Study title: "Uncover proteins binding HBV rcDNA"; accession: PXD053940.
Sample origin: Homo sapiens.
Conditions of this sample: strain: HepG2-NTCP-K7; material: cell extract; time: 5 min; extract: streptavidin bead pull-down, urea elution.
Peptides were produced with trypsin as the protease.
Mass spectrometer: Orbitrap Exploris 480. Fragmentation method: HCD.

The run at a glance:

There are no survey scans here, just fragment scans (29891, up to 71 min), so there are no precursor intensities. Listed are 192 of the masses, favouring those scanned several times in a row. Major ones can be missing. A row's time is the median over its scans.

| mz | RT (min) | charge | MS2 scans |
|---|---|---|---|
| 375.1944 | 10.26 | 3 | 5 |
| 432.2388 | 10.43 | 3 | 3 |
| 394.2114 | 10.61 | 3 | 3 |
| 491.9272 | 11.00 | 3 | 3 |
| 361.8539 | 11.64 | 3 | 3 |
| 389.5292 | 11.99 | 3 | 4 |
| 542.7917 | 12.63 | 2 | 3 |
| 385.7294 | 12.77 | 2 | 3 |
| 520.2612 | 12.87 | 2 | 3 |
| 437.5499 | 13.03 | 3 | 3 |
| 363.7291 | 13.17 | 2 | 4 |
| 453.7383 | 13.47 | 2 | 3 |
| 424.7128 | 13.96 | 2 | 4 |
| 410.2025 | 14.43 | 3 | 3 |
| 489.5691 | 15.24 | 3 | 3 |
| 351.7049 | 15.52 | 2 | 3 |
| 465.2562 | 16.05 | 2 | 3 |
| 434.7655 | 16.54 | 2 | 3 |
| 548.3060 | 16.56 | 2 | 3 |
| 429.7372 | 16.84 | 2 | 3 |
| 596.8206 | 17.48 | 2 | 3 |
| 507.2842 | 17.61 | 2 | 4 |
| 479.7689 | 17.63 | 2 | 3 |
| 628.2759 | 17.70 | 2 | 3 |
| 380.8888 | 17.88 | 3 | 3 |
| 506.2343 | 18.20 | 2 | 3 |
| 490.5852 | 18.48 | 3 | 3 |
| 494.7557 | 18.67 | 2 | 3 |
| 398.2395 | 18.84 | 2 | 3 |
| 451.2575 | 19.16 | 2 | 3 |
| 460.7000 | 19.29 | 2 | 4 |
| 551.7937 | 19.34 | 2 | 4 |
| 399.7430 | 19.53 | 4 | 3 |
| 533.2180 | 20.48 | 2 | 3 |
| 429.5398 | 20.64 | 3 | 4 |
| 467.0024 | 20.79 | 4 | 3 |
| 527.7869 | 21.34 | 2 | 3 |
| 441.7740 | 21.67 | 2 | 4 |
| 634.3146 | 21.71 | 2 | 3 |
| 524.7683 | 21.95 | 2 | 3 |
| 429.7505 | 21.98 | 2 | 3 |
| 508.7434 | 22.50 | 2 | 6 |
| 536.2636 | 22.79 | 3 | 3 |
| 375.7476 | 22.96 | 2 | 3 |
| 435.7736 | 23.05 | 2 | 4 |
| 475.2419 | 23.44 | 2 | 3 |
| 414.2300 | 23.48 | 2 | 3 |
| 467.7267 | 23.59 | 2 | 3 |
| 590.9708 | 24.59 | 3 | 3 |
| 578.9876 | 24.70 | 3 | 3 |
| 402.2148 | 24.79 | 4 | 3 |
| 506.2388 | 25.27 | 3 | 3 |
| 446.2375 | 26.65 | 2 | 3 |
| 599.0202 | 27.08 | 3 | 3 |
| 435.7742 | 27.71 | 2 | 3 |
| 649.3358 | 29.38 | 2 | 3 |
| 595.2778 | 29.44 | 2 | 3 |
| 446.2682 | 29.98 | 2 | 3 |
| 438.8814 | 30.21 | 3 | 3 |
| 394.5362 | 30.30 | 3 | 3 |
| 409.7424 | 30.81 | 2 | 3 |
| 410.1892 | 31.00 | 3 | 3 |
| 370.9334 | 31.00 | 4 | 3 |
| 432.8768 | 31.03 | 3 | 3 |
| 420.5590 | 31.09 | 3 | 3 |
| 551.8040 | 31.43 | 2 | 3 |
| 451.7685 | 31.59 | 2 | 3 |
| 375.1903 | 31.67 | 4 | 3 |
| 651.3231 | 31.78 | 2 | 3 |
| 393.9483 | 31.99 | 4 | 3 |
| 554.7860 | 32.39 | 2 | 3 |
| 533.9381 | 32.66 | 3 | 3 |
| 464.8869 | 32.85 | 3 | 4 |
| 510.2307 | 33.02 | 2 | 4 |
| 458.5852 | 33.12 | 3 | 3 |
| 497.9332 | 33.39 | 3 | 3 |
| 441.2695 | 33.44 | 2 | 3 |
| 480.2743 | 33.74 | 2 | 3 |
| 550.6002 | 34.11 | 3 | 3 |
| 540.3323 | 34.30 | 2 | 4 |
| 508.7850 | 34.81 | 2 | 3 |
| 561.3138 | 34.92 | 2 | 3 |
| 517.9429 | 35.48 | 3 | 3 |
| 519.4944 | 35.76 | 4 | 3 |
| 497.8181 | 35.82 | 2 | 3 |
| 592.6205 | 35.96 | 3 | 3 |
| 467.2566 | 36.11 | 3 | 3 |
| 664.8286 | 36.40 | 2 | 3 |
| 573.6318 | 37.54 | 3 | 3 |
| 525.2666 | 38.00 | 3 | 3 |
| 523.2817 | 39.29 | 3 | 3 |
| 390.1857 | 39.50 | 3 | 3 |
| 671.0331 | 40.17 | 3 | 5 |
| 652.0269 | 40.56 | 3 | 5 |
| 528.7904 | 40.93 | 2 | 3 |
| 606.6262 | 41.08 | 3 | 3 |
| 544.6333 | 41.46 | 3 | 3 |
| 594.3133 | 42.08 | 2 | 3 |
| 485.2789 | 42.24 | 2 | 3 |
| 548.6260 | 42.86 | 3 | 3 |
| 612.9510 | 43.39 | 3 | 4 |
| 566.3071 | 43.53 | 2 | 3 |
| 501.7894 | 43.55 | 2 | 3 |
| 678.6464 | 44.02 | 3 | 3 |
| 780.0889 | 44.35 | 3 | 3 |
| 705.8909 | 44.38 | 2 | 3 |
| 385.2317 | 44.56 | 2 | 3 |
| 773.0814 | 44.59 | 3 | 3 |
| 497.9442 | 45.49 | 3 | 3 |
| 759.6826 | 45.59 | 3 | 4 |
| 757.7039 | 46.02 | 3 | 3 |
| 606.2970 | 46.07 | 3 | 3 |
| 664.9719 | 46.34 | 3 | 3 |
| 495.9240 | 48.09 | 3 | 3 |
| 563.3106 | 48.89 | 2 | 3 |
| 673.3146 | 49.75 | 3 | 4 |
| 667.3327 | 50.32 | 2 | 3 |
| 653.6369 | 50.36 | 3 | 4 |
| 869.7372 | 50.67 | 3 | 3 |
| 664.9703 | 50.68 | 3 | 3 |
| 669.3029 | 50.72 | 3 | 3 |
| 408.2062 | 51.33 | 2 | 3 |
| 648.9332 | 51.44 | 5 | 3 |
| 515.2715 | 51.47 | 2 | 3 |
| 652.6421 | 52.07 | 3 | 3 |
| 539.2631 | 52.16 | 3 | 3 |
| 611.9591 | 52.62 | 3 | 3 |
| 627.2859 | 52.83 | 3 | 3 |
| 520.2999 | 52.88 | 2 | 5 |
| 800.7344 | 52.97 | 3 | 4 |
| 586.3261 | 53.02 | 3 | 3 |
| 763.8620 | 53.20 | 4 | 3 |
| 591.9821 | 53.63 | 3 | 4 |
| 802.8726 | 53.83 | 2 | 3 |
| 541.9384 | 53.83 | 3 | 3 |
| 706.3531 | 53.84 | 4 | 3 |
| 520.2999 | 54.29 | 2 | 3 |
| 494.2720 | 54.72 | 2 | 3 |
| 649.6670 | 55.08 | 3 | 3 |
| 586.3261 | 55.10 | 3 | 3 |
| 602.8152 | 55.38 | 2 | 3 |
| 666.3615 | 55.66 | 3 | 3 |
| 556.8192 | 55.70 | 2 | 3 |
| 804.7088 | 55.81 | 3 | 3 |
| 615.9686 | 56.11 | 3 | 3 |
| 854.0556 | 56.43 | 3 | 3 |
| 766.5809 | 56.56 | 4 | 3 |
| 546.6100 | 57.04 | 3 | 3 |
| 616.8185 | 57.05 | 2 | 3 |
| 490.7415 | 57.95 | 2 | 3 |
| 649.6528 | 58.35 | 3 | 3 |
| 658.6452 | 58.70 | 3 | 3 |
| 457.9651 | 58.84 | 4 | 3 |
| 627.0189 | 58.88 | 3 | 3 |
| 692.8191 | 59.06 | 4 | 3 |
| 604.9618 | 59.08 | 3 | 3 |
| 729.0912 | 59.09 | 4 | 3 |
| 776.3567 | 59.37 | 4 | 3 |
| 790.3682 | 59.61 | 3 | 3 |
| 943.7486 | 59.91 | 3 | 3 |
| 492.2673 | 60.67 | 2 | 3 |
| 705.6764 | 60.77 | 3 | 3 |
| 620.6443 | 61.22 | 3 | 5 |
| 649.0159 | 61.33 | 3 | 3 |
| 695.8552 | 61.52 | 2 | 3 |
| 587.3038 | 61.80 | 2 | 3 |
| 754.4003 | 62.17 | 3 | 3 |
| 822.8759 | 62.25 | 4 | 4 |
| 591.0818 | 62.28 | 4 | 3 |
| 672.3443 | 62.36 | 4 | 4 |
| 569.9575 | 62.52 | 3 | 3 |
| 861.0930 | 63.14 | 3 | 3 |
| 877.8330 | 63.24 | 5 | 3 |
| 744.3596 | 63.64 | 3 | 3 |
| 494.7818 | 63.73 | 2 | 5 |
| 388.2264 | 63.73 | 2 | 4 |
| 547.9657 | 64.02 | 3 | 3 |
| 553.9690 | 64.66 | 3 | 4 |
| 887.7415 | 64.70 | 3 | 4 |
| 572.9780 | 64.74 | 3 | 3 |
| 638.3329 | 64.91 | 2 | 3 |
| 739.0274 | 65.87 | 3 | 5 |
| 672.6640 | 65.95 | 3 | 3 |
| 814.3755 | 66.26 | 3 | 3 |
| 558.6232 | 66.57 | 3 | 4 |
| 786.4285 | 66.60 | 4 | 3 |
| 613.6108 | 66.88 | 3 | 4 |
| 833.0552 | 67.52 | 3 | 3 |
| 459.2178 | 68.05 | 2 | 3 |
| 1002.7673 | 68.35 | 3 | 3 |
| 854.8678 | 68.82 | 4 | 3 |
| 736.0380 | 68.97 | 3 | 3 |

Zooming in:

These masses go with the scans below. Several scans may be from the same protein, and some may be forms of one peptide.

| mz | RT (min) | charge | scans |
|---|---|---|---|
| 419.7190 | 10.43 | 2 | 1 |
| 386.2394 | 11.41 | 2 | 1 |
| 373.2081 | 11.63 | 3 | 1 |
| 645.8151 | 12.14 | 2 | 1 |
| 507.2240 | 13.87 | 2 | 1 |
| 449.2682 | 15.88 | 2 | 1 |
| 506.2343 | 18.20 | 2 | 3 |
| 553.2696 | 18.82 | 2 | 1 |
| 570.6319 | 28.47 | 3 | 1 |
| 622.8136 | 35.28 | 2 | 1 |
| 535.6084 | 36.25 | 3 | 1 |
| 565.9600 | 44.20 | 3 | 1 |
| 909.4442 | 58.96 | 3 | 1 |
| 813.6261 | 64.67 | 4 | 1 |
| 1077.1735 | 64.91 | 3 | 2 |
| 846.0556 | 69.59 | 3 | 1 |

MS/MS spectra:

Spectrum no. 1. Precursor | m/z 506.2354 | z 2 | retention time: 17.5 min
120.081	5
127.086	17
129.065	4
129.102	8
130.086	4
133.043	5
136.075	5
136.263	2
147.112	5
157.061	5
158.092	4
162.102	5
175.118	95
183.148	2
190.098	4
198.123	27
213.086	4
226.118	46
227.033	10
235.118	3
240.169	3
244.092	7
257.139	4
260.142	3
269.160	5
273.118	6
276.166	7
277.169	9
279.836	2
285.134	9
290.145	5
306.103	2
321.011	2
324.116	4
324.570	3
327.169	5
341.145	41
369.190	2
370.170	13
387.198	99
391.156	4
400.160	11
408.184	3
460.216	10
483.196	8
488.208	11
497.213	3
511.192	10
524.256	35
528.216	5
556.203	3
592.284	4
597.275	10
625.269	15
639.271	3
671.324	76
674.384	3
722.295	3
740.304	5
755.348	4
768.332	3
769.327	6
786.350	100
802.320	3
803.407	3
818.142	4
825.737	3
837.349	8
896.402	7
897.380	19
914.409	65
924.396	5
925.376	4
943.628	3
Peak assignments: 120.08 -> F immonium, 158.09 -> y(1)-NH3, 175.12 -> y(1), 198.12 -> a(2), 213.09 -> internal-PD, 226.12 -> b(2), 235.12 -> internal-HP, 244.09 -> internal-QD, 257.14 -> internal-FH-CO, 273.12 -> y(2)-NH3, 285.13 -> internal-FH, 290.15 -> y(2), 324.12 -> b(3)-NH3, 341.15 -> b(3), 369.19 -> y(3)-H2O, 370.17 -> y(3)-NH3, 387.20 -> y(3), 400.16 -> internal-DFH, 460.22 -> a(4), 488.21 -> b(4), 497.21 -> internal-DFHP, 524.26 -> y(4), 528.22 -> internal-QDFH, 597.28 -> a(5), 625.27 -> b(5), 671.32 -> y(5), 768.33 -> y(6)-H2O, 769.33 -> y(6)-NH3, 786.35 -> y(6), 837.35 -> b(7), 896.40 -> y(7)-H2O, 897.38 -> y(7)-NH3, 914.41 -> y(7)
Match: PQDFHPDR
Probability: 0.99
Could also be: none

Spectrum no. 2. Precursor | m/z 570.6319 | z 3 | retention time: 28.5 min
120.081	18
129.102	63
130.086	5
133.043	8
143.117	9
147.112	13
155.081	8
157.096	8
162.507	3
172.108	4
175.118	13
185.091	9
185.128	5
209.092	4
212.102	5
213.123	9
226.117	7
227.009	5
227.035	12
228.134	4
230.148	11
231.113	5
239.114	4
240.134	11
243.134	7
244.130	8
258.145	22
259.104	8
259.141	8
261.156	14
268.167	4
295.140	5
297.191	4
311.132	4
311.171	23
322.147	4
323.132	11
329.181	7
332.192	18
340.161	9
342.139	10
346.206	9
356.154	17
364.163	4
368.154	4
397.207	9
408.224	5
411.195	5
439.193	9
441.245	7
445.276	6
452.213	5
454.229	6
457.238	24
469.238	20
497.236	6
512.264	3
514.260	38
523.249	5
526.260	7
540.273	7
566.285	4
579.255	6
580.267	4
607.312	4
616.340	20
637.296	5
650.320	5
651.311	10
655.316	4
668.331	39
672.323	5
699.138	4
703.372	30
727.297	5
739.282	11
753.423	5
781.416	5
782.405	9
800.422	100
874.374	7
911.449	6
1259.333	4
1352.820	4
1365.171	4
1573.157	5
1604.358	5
Peak assignments: 129.10 -> a(1), 130.09 -> y(1)-NH3, 147.11 -> y(1), 155.08 -> internal-GP, 157.10 -> b(1), 185.09 -> internal-PS, 185.13 -> internal-IA, 212.10 -> internal-GPG, 228.13 -> internal-NI, 230.15 -> a(2), 240.13 -> b(2)-H2O, 243.13 -> internal-LE, 244.13 -> y(2)-NH3, 258.15 -> b(2), 259.10 -> internal-SGN, 261.16 -> y(2), 268.17 -> internal-PGL, 311.17 -> b(3)-H2O, 329.18 -> b(3), 332.19 -> y(3), 340.16 -> internal-QGPG, 356.15 -> internal-PSGN, 397.21 -> internal-PGLE, 445.28 -> y(4), 457.24 -> b(4), 469.24 -> internal-PSGNI, 497.24 -> b(5)-NH3, 514.26 -> b(5), 540.27 -> internal-PSGNIA, 616.34 -> y(6), 650.32 -> b(7)-H2O, 651.31 -> b(7)-NH3, 668.33 -> b(7), 703.37 -> y(7), 753.42 -> a(8), 781.42 -> b(8), 782.41 -> y(8)-H2O, 800.42 -> y(8), 911.45 -> y(9)-H2O
Match: (cam)-VTAQGPGLEPSGNIANK
Probability: 0.90
Could also be: none

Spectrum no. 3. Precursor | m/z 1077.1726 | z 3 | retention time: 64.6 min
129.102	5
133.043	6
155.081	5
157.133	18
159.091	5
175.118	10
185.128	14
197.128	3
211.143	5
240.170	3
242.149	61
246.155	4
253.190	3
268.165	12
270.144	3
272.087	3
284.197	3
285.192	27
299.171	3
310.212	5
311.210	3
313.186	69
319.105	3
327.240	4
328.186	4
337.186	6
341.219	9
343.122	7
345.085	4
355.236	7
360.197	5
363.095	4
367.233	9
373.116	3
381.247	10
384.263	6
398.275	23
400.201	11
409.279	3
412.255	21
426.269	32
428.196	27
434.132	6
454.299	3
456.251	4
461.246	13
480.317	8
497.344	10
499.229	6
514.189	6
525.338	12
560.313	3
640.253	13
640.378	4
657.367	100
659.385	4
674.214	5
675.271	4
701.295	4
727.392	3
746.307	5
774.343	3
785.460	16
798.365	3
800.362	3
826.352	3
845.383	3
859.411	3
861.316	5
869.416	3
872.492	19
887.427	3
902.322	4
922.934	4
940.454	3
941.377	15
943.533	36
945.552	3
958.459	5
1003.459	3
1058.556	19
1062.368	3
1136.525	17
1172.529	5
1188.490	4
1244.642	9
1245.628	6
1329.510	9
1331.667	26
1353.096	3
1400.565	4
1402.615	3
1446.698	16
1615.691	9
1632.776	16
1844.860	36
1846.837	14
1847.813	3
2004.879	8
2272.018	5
Peak assignments: 133.04 -> C(cam) immonium, 155.08 -> internal-PG, 157.13 -> a(2), 159.09 -> W immonium, 175.12 -> y(1), 185.13 -> b(2), 197.13 -> internal-PV, 242.15 -> b(3), 246.16 -> y(2), 268.17 -> internal-PGL, 284.20 -> internal-ALV, 285.19 -> a(4), 313.19 -> b(4), 319.11 -> internal-SC(cam)A, 328.19 -> internal-LVD, 341.22 -> internal-GALV, 345.09 -> internal-DSC(cam)-H2O, 355.24 -> internal-LGAL, 360.20 -> y(3), 363.10 -> internal-DSC(cam), 373.12 -> internal-C(cam)PD, 398.28 -> a(5), 412.26 -> internal-SKPV, 426.27 -> b(5), 428.20 -> internal-PGLC(cam), 434.13 -> internal-DSC(cam)A, 461.25 -> y(4), 497.34 -> a(6), 514.19 -> internal-PDWD, 525.34 -> b(6), 560.31 -> y(5), 657.37 -> y(6), 727.39 -> b(8), 785.46 -> y(7), 869.42 -> b(9)-H2O, 872.49 -> y(8), 887.43 -> b(9), 922.93 -> y(16) 2+, 940.45 -> b(10)-H2O, 943.53 -> y(9), 958.46 -> b(10), 1058.56 -> y(10), 1136.53 -> y(20) 2+, 1244.64 -> y(11), 1331.67 -> y(12), 1353.10 -> y(24) 2+, 1402.62 -> y(25) 2+, 1446.70 -> y(13), 1632.78 -> y(14), 1844.86 -> y(16), 2004.88 -> y(17), 2272.02 -> y(20)
Match: ALGALVDSC(cam)APGLC(cam)PDWDSWDASKPVTNAR
Probability: 0.99
Could also be: none

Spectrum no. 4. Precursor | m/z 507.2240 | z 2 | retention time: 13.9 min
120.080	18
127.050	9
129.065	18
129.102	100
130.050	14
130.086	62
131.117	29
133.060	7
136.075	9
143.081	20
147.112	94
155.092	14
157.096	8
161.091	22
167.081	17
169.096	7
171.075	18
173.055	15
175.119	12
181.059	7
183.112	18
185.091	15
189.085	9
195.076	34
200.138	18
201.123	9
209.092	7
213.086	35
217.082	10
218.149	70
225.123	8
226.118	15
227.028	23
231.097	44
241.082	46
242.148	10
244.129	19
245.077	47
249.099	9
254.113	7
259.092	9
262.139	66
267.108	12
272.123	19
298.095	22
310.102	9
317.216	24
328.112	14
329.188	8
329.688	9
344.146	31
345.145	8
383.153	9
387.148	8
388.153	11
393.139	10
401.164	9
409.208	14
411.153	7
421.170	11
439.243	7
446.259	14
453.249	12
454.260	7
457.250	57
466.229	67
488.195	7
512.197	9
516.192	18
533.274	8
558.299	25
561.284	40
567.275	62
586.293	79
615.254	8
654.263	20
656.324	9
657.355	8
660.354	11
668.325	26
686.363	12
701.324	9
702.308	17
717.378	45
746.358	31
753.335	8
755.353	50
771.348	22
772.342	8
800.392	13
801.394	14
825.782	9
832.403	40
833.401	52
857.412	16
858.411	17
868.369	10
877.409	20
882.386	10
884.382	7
Peak assignments: 120.08 -> F immonium, 129.10 -> y(1)-H2O, 130.09 -> y(1)-NH3, 147.11 -> y(1), 231.10 -> a(2), 241.08 -> b(2)-H2O, 244.13 -> y(2)-H2O, 259.09 -> b(2), 262.14 -> y(2), 328.11 -> b(3)-H2O, 409.21 -> y(3), 421.17 -> internal-TGFD, 466.23 -> y(4), 567.28 -> y(5), 668.33 -> y(6), 755.35 -> y(7)
Match: EESTTGFDK
Probability: 0.99
Could also be: none
Likely co-fragmented peptide: RKGDEVDGVDEVAK/3 at m/z 506.26, with 218.15 -> y(2), 317.22 -> y(3), 446.26 -> y(4), 457.25 -> b(4), 561.28 -> y(5), 586.29 -> b(5), 660.35 -> y(6), 717.38 -> y(7), 800.39 -> b(7), 832.40 -> y(8), 857.41 -> b(8)

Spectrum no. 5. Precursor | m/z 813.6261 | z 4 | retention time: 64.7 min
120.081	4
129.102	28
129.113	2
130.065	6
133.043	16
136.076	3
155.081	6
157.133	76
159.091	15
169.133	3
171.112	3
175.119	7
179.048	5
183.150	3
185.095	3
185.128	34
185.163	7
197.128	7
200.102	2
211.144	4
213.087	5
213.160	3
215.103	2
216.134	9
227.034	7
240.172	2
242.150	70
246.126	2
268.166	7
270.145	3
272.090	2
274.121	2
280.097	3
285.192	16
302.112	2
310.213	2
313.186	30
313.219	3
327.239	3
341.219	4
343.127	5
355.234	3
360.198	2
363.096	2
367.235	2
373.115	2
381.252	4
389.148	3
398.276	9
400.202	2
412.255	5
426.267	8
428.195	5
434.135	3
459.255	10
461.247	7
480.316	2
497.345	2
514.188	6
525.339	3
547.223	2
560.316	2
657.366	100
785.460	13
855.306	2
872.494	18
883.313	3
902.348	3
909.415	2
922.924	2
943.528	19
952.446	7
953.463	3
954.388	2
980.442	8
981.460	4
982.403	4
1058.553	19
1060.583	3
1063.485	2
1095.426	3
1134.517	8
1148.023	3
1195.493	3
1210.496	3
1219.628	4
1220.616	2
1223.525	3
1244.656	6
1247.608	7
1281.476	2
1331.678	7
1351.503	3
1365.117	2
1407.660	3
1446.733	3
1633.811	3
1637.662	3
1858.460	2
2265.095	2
Compared with scan 3, the neutral mass is about 21.98 Da heavier. Shared peaks include that scan's y(6), y(7), y(8), y(9), y(10), y(11), y(12) and y(16) 2+. Shifted by that mass: scan 3's b(9) to 909.42, b(10) to 980.44.
Peak assignments: 129.11 -> R immonium, 133.04 -> C(cam) immonium, 155.08 -> internal-PG, 157.13 -> a(2), 159.09 -> W immonium, 169.13 -> internal-PV-CO, 171.11 -> internal-LG, 175.12 -> y(1), 185.13 -> b(2), 185.16 -> internal-LV-CO, 197.13 -> internal-PV, 213.09 -> internal-PD, 213.16 -> internal-LV, 216.13 -> internal-SK, 242.15 -> b(3), 246.13 -> internal-LC(cam)-CO, 268.17 -> internal-PGL, 274.12 -> internal-LC(cam), 285.19 -> a(4), 302.11 -> internal-DW, 313.19 -> b(4), 341.22 -> internal-GALV, 355.23 -> internal-LGAL, 360.20 -> y(3), 373.12 -> internal-C(cam)PD, 389.15 -> internal-WDS, 398.28 -> a(5), 412.26 -> internal-SKPV, 426.27 -> b(5), 428.20 -> internal-PGLC(cam), 461.25 -> y(4), 497.35 -> a(6), 525.34 -> b(6), 560.32 -> y(5), 657.37 -> y(6), 785.46 -> y(7), 872.49 -> y(8), 909.42 -> b(9), 922.92 -> y(16) 2+, 943.53 -> y(9), 952.45 -> a(10), 980.44 -> b(10), 1058.55 -> y(10), 1134.52 -> b(12), 1244.66 -> y(11), 1247.61 -> b(13), 1331.68 -> y(12)
Match: ALGALVDSC(cam)APGLC(cam)PDWDSWDASKPVTNAR with a sodium ion in place of a proton (+21.982 Da) (unlocalised)
Probability: 0.90
Could also be: none

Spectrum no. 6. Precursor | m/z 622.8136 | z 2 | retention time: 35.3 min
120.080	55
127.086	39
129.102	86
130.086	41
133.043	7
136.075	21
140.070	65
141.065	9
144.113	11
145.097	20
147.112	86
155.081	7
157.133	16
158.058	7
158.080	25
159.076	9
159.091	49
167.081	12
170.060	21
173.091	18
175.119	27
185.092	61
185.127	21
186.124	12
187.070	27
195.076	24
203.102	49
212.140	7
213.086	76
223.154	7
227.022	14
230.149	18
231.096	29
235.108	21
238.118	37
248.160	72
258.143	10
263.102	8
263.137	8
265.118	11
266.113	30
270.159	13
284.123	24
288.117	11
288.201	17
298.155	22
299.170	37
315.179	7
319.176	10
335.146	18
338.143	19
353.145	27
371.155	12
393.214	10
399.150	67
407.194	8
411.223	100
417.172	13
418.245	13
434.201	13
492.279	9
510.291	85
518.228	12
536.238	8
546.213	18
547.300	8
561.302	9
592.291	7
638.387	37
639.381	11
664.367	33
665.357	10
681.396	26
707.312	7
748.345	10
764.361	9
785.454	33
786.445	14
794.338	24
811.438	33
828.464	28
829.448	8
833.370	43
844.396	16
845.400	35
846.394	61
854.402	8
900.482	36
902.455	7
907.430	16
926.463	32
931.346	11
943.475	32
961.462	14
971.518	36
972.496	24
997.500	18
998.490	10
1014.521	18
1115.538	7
Peak assignments: 120.08 -> F immonium, 129.10 -> y(1)-H2O, 130.09 -> y(1)-NH3, 136.08 -> Y immonium, 147.11 -> y(1), 203.10 -> a(2), 213.09 -> b(2)-H2O, 230.15 -> y(2)-H2O, 231.10 -> b(2), 248.16 -> y(2), 284.12 -> b(3)-H2O, 288.12 -> internal-TAD, 393.21 -> y(3)-H2O, 399.15 -> b(4)-H2O, 411.22 -> y(3), 418.25 -> internal-FK(carb)V, 434.20 -> internal-DFK(carb), 492.28 -> y(4)-H2O, 510.29 -> y(4), 546.21 -> b(5)-H2O, 664.37 -> y(5)-NH3, 681.40 -> y(5), 811.44 -> y(6)-NH3, 828.46 -> y(6), 926.46 -> y(7)-NH3, 943.48 -> y(7), 997.50 -> y(8)-NH3, 1014.52 -> y(8)
Match: ETADFK(carb)VYTK
Probability: 0.90
Could also be: none

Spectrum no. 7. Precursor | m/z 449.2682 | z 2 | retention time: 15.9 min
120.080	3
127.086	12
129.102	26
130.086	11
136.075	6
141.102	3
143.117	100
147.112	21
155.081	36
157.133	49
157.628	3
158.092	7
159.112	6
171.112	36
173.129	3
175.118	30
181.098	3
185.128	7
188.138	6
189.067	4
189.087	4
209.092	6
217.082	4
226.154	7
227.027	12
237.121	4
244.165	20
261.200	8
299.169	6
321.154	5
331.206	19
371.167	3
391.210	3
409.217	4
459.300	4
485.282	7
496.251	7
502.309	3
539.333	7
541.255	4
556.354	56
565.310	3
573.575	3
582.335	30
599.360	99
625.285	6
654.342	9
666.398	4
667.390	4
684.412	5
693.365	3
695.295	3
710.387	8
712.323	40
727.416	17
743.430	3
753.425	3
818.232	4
Peak assignments: 143.12 -> a(2), 158.09 -> y(1)-NH3, 171.11 -> b(2), 175.12 -> y(1), 299.17 -> b(3), 331.21 -> y(3), 485.28 -> y(4)-NH3, 502.31 -> y(4), 582.34 -> y(5)-NH3, 599.36 -> y(5), 710.39 -> y(6)-NH3, 727.42 -> y(6)
Match: GLQPK(carb)GVR
Probability: 0.90
Could also be: none

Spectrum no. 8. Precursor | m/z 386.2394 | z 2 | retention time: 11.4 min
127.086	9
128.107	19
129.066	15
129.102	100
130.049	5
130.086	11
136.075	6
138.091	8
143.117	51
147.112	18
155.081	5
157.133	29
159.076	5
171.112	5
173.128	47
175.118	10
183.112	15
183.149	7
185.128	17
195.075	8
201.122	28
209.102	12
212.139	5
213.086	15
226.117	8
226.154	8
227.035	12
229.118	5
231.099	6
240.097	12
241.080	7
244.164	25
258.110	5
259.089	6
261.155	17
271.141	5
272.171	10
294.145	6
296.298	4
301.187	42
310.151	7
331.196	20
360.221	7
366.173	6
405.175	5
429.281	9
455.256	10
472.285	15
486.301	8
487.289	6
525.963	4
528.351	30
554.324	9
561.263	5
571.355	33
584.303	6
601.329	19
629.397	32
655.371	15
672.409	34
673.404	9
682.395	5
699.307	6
Peak assignments: 129.10 -> y(1)-H2O, 130.09 -> y(1)-NH3, 147.11 -> y(1), 173.13 -> a(2), 183.11 -> b(2)-H2O, 201.12 -> b(2), 226.15 -> y(2)-H2O, 244.16 -> y(2), 301.19 -> y(3), 455.26 -> y(4)-NH3, 472.29 -> y(4), 554.32 -> y(5)-NH3, 571.36 -> y(5), 655.37 -> y(6)-NH3
Match: VTVK(carb)GPK
Probability: 0.85
Could also be: none

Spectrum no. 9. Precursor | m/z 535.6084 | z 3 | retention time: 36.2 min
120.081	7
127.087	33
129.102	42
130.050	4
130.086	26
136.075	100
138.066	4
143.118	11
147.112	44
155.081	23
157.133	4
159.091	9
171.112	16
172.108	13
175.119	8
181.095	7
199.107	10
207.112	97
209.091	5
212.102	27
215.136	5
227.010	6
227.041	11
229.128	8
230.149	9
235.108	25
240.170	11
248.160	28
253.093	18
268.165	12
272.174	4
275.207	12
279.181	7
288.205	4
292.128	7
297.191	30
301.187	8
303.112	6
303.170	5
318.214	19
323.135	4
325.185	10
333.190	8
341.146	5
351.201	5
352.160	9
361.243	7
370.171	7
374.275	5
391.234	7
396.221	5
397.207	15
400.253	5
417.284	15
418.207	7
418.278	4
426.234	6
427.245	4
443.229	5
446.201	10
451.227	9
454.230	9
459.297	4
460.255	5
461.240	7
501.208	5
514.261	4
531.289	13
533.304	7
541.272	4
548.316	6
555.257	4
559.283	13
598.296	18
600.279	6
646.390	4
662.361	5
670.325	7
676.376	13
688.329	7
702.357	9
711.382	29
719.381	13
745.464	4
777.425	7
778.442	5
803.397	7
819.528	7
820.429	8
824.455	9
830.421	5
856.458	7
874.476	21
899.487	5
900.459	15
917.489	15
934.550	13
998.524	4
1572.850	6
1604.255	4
Peak assignments: 129.10 -> y(1)-H2O, 130.09 -> y(1)-NH3, 136.08 -> Y immonium, 147.11 -> y(1), 207.11 -> a(2), 212.10 -> internal-GPG, 235.11 -> b(2), 268.17 -> internal-PGI, 292.13 -> b(3), 301.19 -> y(2)-NH3, 303.11 -> internal-GNM, 318.21 -> y(2), 325.19 -> internal-GPGI, 370.17 -> internal-PTGN, 397.21 -> internal-PGIE, 400.25 -> y(3)-NH3, 417.28 -> y(3), 418.21 -> a(5), 446.20 -> b(5), 501.21 -> internal-PTGNM, 531.29 -> y(4)-NH3, 541.27 -> b(6)-H2O, 548.32 -> y(4), 559.28 -> b(6), 600.28 -> internal-PTGNMV, 662.36 -> y(5), 670.33 -> b(7)-H2O, 688.33 -> b(7), 702.36 -> y(6)-NH3, 719.38 -> y(6), 803.40 -> y(7)-NH3, 820.43 -> y(7), 899.49 -> y(8)-H2O, 900.46 -> y(8)-NH3, 917.49 -> y(8)
Match: AYGPGIEPTGNMVK(carb)K
Probability: 0.90
Could also be: none

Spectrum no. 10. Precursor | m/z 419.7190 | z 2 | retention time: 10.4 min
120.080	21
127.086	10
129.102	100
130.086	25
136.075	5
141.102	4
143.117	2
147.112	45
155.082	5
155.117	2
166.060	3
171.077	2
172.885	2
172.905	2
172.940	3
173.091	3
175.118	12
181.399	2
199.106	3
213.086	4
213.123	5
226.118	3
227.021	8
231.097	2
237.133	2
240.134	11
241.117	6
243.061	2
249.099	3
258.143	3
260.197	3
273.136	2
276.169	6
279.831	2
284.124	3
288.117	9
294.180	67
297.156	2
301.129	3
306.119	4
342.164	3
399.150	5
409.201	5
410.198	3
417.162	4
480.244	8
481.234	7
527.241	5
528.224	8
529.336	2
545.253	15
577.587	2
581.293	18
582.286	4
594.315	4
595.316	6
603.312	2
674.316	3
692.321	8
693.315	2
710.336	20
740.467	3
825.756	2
Peak assignments: 120.08 -> F immonium, 129.10 -> y(1)-H2O, 130.09 -> y(1)-NH3, 147.11 -> y(1), 155.08 -> internal-TA-H2O, 173.09 -> internal-TA, 213.09 -> internal-ET-H2O, 231.10 -> internal-ET, 240.13 -> b(2)-H2O, 241.12 -> b(2)-NH3, 258.14 -> b(2), 273.14 -> b(5) 2+, 276.17 -> y(2)-H2O, 288.12 -> internal-TAD, 294.18 -> y(2), 342.16 -> b(3)-NH3, 409.20 -> y(3), 417.16 -> internal-ETAD, 480.24 -> y(4), 527.24 -> b(5)-H2O, 528.22 -> b(5)-NH3, 545.25 -> b(5), 581.29 -> y(5), 674.32 -> b(6)-H2O, 692.32 -> b(6), 693.32 -> y(6)-NH3, 710.34 -> y(6)
Match: KETADFK
Probability: 0.99
Could also be: none

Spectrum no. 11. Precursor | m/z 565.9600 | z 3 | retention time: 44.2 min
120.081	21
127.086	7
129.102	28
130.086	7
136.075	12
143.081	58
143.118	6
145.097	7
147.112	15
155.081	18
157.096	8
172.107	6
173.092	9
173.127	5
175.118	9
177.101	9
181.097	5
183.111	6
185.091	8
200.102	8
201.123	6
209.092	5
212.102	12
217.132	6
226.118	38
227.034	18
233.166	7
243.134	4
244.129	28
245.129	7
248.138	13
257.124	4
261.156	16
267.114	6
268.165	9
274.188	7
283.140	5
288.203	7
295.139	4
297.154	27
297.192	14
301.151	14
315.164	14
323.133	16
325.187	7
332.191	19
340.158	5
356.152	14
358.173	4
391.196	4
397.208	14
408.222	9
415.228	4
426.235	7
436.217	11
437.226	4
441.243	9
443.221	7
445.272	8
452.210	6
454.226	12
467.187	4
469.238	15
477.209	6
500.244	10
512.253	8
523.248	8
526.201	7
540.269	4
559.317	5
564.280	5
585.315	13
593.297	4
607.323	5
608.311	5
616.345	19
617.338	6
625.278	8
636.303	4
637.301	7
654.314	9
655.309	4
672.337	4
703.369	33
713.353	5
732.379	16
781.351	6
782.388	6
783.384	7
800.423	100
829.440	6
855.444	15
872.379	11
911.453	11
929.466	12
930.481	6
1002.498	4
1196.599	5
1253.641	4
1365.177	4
Compared with scan 2, this peptide measures about 14.02 Da lighter. The peaks in common include that scan's y(1), y(2), y(3), y(4), y(6), y(7) and y(8). Moved by the same mass: that scan's b(1) to 143.08, b(2) to 244.13, b(3) to 315.16, b(4) to 443.22, b(5) to 500.24.
Peak assignments: 127.09 -> internal-GP-CO, 129.10 -> y(1)-H2O, 130.09 -> y(1)-NH3, 143.08 -> b(1), 145.10 -> internal-TA-CO, 147.11 -> y(1), 155.08 -> internal-GP, 157.10 -> internal-PS-CO, 172.11 -> internal-AQ-CO, 173.09 -> internal-TA, 185.09 -> internal-PS, 200.10 -> internal-AQ, 212.10 -> internal-GPG, 226.12 -> b(2)-H2O, 243.13 -> internal-LE, 244.13 -> b(2), 257.12 -> internal-AQG, 261.16 -> y(2), 268.17 -> internal-PGL, 283.14 -> internal-QGP, 297.15 -> b(3)-H2O, 301.15 -> internal-TAQ, 315.16 -> b(3), 325.19 -> internal-GPGL, 332.19 -> y(3), 340.16 -> internal-QGPG, 356.15 -> internal-PSGN, 358.17 -> internal-TAQG, 397.21 -> internal-PGLE, 415.23 -> a(4), 443.22 -> b(4), 445.27 -> y(4), 469.24 -> internal-PSGNI, 500.24 -> b(5), 559.32 -> y(5), 616.35 -> y(6), 636.30 -> b(7)-H2O, 637.30 -> b(7)-NH3, 654.31 -> b(7), 703.37 -> y(7), 800.42 -> y(8), 911.45 -> y(9)-H2O, 929.47 -> y(9), 1253.64 -> y(13)
Match: (carb)-VTAQGPGLEPSGNIANK
Probability: 0.90
Could also be: none

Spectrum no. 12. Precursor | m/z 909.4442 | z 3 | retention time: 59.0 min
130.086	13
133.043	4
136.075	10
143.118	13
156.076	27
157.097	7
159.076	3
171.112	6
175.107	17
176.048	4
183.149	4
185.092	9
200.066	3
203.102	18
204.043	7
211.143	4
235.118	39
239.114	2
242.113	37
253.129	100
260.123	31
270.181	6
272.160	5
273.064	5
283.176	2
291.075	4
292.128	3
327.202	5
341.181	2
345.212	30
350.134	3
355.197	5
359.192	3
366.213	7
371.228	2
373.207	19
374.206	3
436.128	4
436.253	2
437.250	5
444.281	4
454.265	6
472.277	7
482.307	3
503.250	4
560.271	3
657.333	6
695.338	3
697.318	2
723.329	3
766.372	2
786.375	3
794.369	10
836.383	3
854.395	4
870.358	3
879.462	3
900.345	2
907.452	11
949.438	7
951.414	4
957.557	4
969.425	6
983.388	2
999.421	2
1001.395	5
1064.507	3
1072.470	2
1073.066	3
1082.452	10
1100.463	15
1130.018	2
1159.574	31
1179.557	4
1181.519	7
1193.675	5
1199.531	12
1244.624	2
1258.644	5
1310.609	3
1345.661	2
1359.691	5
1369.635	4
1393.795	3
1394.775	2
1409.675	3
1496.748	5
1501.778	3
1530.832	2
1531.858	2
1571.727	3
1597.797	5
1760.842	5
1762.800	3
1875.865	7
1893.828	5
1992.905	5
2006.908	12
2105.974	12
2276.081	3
Peak assignments: 133.04 -> C(cam) immonium, 136.08 -> Y immonium, 176.05 -> a(1), 204.04 -> b(1), 273.06 -> b(2)-H2O, 291.08 -> b(2), 436.13 -> b(3)-H2O, 482.31 -> y(4), 957.56 -> y(9), 1073.07 -> y(20) 2+, 1193.68 -> y(11), 1393.80 -> y(13)
Match: (carb)-C(cam)SYQPTMEGVHTVHVTFAGVPIPR
Probability: 0.40
Could also be: none

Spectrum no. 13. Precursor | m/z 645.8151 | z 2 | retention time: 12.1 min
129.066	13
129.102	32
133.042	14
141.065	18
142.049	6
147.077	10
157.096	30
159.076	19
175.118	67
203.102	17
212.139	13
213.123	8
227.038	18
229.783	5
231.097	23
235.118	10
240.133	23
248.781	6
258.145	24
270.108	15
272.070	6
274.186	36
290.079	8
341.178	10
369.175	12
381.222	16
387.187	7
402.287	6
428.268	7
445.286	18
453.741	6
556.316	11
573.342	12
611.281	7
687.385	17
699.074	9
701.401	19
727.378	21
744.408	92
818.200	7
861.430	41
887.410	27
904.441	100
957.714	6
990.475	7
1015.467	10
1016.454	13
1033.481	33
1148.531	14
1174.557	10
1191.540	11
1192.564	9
Peak assignments: 129.10 -> a(2), 133.04 -> C(cam) immonium, 141.07 -> internal-GT-H2O, 157.10 -> b(2), 159.08 -> internal-GT, 175.12 -> y(1), 203.10 -> internal-TE-CO, 231.10 -> internal-TE, 240.13 -> b(3)-H2O, 258.15 -> b(3), 272.07 -> internal-EC(cam)-H2O, 274.19 -> y(2), 290.08 -> internal-EC(cam), 369.18 -> b(4)-H2O, 387.19 -> b(4), 428.27 -> y(3)-NH3, 445.29 -> y(3), 556.32 -> y(4)-NH3, 573.34 -> y(4), 687.39 -> y(5), 727.38 -> y(6)-NH3, 744.41 -> y(6), 887.41 -> y(7)-NH3, 904.44 -> y(7), 1015.47 -> y(8)-H2O, 1016.45 -> y(8)-NH3, 1033.48 -> y(8), 1191.54 -> y(10)
Match: VGTEC(cam)GNQK(carb)VR
Probability: 0.90
Could also be: none

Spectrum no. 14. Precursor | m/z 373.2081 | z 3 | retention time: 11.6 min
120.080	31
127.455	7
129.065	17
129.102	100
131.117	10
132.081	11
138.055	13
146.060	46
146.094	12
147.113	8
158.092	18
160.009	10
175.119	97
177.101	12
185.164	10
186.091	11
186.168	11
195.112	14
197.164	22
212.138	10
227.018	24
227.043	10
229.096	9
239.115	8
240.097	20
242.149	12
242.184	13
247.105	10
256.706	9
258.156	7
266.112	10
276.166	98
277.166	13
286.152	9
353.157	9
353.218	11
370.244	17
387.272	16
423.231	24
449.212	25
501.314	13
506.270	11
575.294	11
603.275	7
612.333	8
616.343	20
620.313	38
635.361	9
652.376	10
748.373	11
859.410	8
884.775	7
Peak assignments: 120.08 -> F immonium, 158.09 -> y(1)-NH3, 175.12 -> y(1), 242.18 -> b(2), 258.16 -> y(2)-H2O, 276.17 -> y(2), 353.22 -> b(3)-NH3, 370.24 -> b(3), 423.23 -> y(3), 506.27 -> y(4), 620.31 -> y(5), 748.37 -> y(6), 859.41 -> y(7)-NH3
Match: KIQQNT(-h2o)FTR
Probability: 0.90
Could also be: none

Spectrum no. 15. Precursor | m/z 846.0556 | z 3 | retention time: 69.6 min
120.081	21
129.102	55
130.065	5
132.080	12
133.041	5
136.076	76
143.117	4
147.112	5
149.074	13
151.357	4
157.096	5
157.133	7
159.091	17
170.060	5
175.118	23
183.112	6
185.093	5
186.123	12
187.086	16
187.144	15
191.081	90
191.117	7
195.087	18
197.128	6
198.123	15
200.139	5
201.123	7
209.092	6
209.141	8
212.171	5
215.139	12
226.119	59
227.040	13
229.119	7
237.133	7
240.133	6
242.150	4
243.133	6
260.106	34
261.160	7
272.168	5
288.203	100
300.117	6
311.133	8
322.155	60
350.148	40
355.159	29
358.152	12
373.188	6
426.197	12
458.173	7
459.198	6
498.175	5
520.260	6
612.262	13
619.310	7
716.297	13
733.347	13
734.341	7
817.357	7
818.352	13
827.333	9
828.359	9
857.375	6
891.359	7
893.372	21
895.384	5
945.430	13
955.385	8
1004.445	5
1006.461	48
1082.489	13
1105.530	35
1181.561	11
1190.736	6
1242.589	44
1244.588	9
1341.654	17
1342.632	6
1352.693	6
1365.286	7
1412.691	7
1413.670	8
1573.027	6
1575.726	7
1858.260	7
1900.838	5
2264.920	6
Peak assignments: 133.04 -> C(cam) immonium, 136.08 -> Y immonium, 159.09 -> W immonium, 175.12 -> y(1), 288.20 -> y(2), 322.16 -> a(2), 350.15 -> b(2), 355.16 -> internal-PQE, 373.19 -> internal-VLC(cam), 426.20 -> internal-PQEA, 612.26 -> internal-PQEAGE, 619.31 -> y(5), 733.35 -> y(6), 893.37 -> y(7), 1006.46 -> y(8), 1105.53 -> y(9), 1242.59 -> y(10), 1341.65 -> y(11), 1412.69 -> y(12), 1900.84 -> b(16)-NH3
Match: YWPQEAGEYAVHVLC(cam)NSEDIR
Probability: 0.98
Could also be: none

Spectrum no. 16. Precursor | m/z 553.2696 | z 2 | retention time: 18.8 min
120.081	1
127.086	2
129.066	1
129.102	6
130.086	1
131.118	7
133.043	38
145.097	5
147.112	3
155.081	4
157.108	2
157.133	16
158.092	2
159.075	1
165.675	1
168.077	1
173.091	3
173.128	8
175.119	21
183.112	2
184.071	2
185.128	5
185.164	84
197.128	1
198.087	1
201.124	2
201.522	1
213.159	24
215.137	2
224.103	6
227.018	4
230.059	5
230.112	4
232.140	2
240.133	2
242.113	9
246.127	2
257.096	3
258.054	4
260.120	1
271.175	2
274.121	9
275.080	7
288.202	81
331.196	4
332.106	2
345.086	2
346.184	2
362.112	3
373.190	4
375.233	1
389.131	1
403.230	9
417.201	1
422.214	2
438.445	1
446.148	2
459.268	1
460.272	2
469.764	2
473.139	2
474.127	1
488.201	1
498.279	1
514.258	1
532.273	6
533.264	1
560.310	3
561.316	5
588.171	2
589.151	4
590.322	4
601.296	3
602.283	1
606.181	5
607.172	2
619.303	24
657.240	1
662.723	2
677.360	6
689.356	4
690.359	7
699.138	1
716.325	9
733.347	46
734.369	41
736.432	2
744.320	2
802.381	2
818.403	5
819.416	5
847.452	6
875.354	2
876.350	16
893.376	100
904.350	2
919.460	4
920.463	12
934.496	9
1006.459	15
Relative to scan 15, the neutral mass is about 1430.62 Da lighter. Shared peaks include scan 15's y(1), y(2), y(5), y(6), y(7) and y(8).
Peak assignments: 133.04 -> C(cam) immonium, 157.11 -> y(1)-H2O, 158.09 -> y(1)-NH3, 175.12 -> y(1), 185.16 -> a(2), 213.16 -> b(2), 246.13 -> internal-LC(cam)-CO, 271.18 -> y(2)-NH3, 274.12 -> internal-LC(cam), 275.08 -> internal-C(cam)N, 288.20 -> y(2), 332.11 -> internal-SED, 362.11 -> internal-C(cam)NS, 373.19 -> b(3), 403.23 -> y(3), 446.15 -> internal-NSED, 514.26 -> y(4)-H2O, 532.27 -> y(4), 601.30 -> y(5)-H2O, 619.30 -> y(5), 716.33 -> y(6)-NH3, 733.35 -> y(6), 876.35 -> y(7)-NH3, 893.38 -> y(7), 1006.46 -> y(8)
Match: VLC(cam)NSEDIR
Probability: 0.99
Could also be: none

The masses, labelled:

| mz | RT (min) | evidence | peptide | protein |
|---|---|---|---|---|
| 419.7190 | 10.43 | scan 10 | KETADFK | FLNA |
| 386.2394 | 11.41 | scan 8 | VTVK(carb)GPK | FLNA (or a close relative) |
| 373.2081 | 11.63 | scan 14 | KIQQNT(-h2o)FTR | FLNA (or a close relative) |
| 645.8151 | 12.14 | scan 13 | VGTEC(cam)GNQK(carb)VR | FLNA |
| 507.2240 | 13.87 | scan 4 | EESTTGFDK | THRAP3 |
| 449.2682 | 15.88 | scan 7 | GLQPK(carb)GVR | FLNA (or a close relative) |
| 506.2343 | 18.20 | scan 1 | PQDFHPDR | FLNA |
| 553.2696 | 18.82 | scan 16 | VLC(cam)NSEDIR | FLNA |
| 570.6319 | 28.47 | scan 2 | (cam)-VTAQGPGLEPSGNIANK | FLNA |
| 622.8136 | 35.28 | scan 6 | ETADFK(carb)VYTK | FLNA |
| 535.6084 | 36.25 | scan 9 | AYGPGIEPTGNMVK(carb)K | FLNA |
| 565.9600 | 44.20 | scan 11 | (carb)-VTAQGPGLEPSGNIANK | FLNA |
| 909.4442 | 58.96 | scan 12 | (carb)-C(cam)SYQPTMEGVHTVHVTFAGVPIPR (only a guess) | FLNA, if the peptide is right |
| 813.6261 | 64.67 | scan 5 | ALGALVDSC(cam)APGLC(cam)PDWDSWDASKPVTNAR with a sodium ion in place of a proton (+21.982 Da); the site is not settled | FLNA |
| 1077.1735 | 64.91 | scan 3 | ALGALVDSC(cam)APGLC(cam)PDWDSWDASKPVTNAR | FLNA |
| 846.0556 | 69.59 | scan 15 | YWPQEAGEYAVHVLC(cam)NSEDIR | FLNA |

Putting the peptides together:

- Scans 1, 2, 3, 5, 6, 7, 8, 9, 10, 11, 13, 14, 15 and 16: 12 peptides of Filamin-A (FLNA, P21333). These scans cover residues 43-51, 197-226, 286-300, 384-400, 489-496, 498-508, 517-523, 570-580, 635-655 and 667-674 of its 2647 residues. 3 of the peptides could also come from a close relative. Scan 12 may belong here too.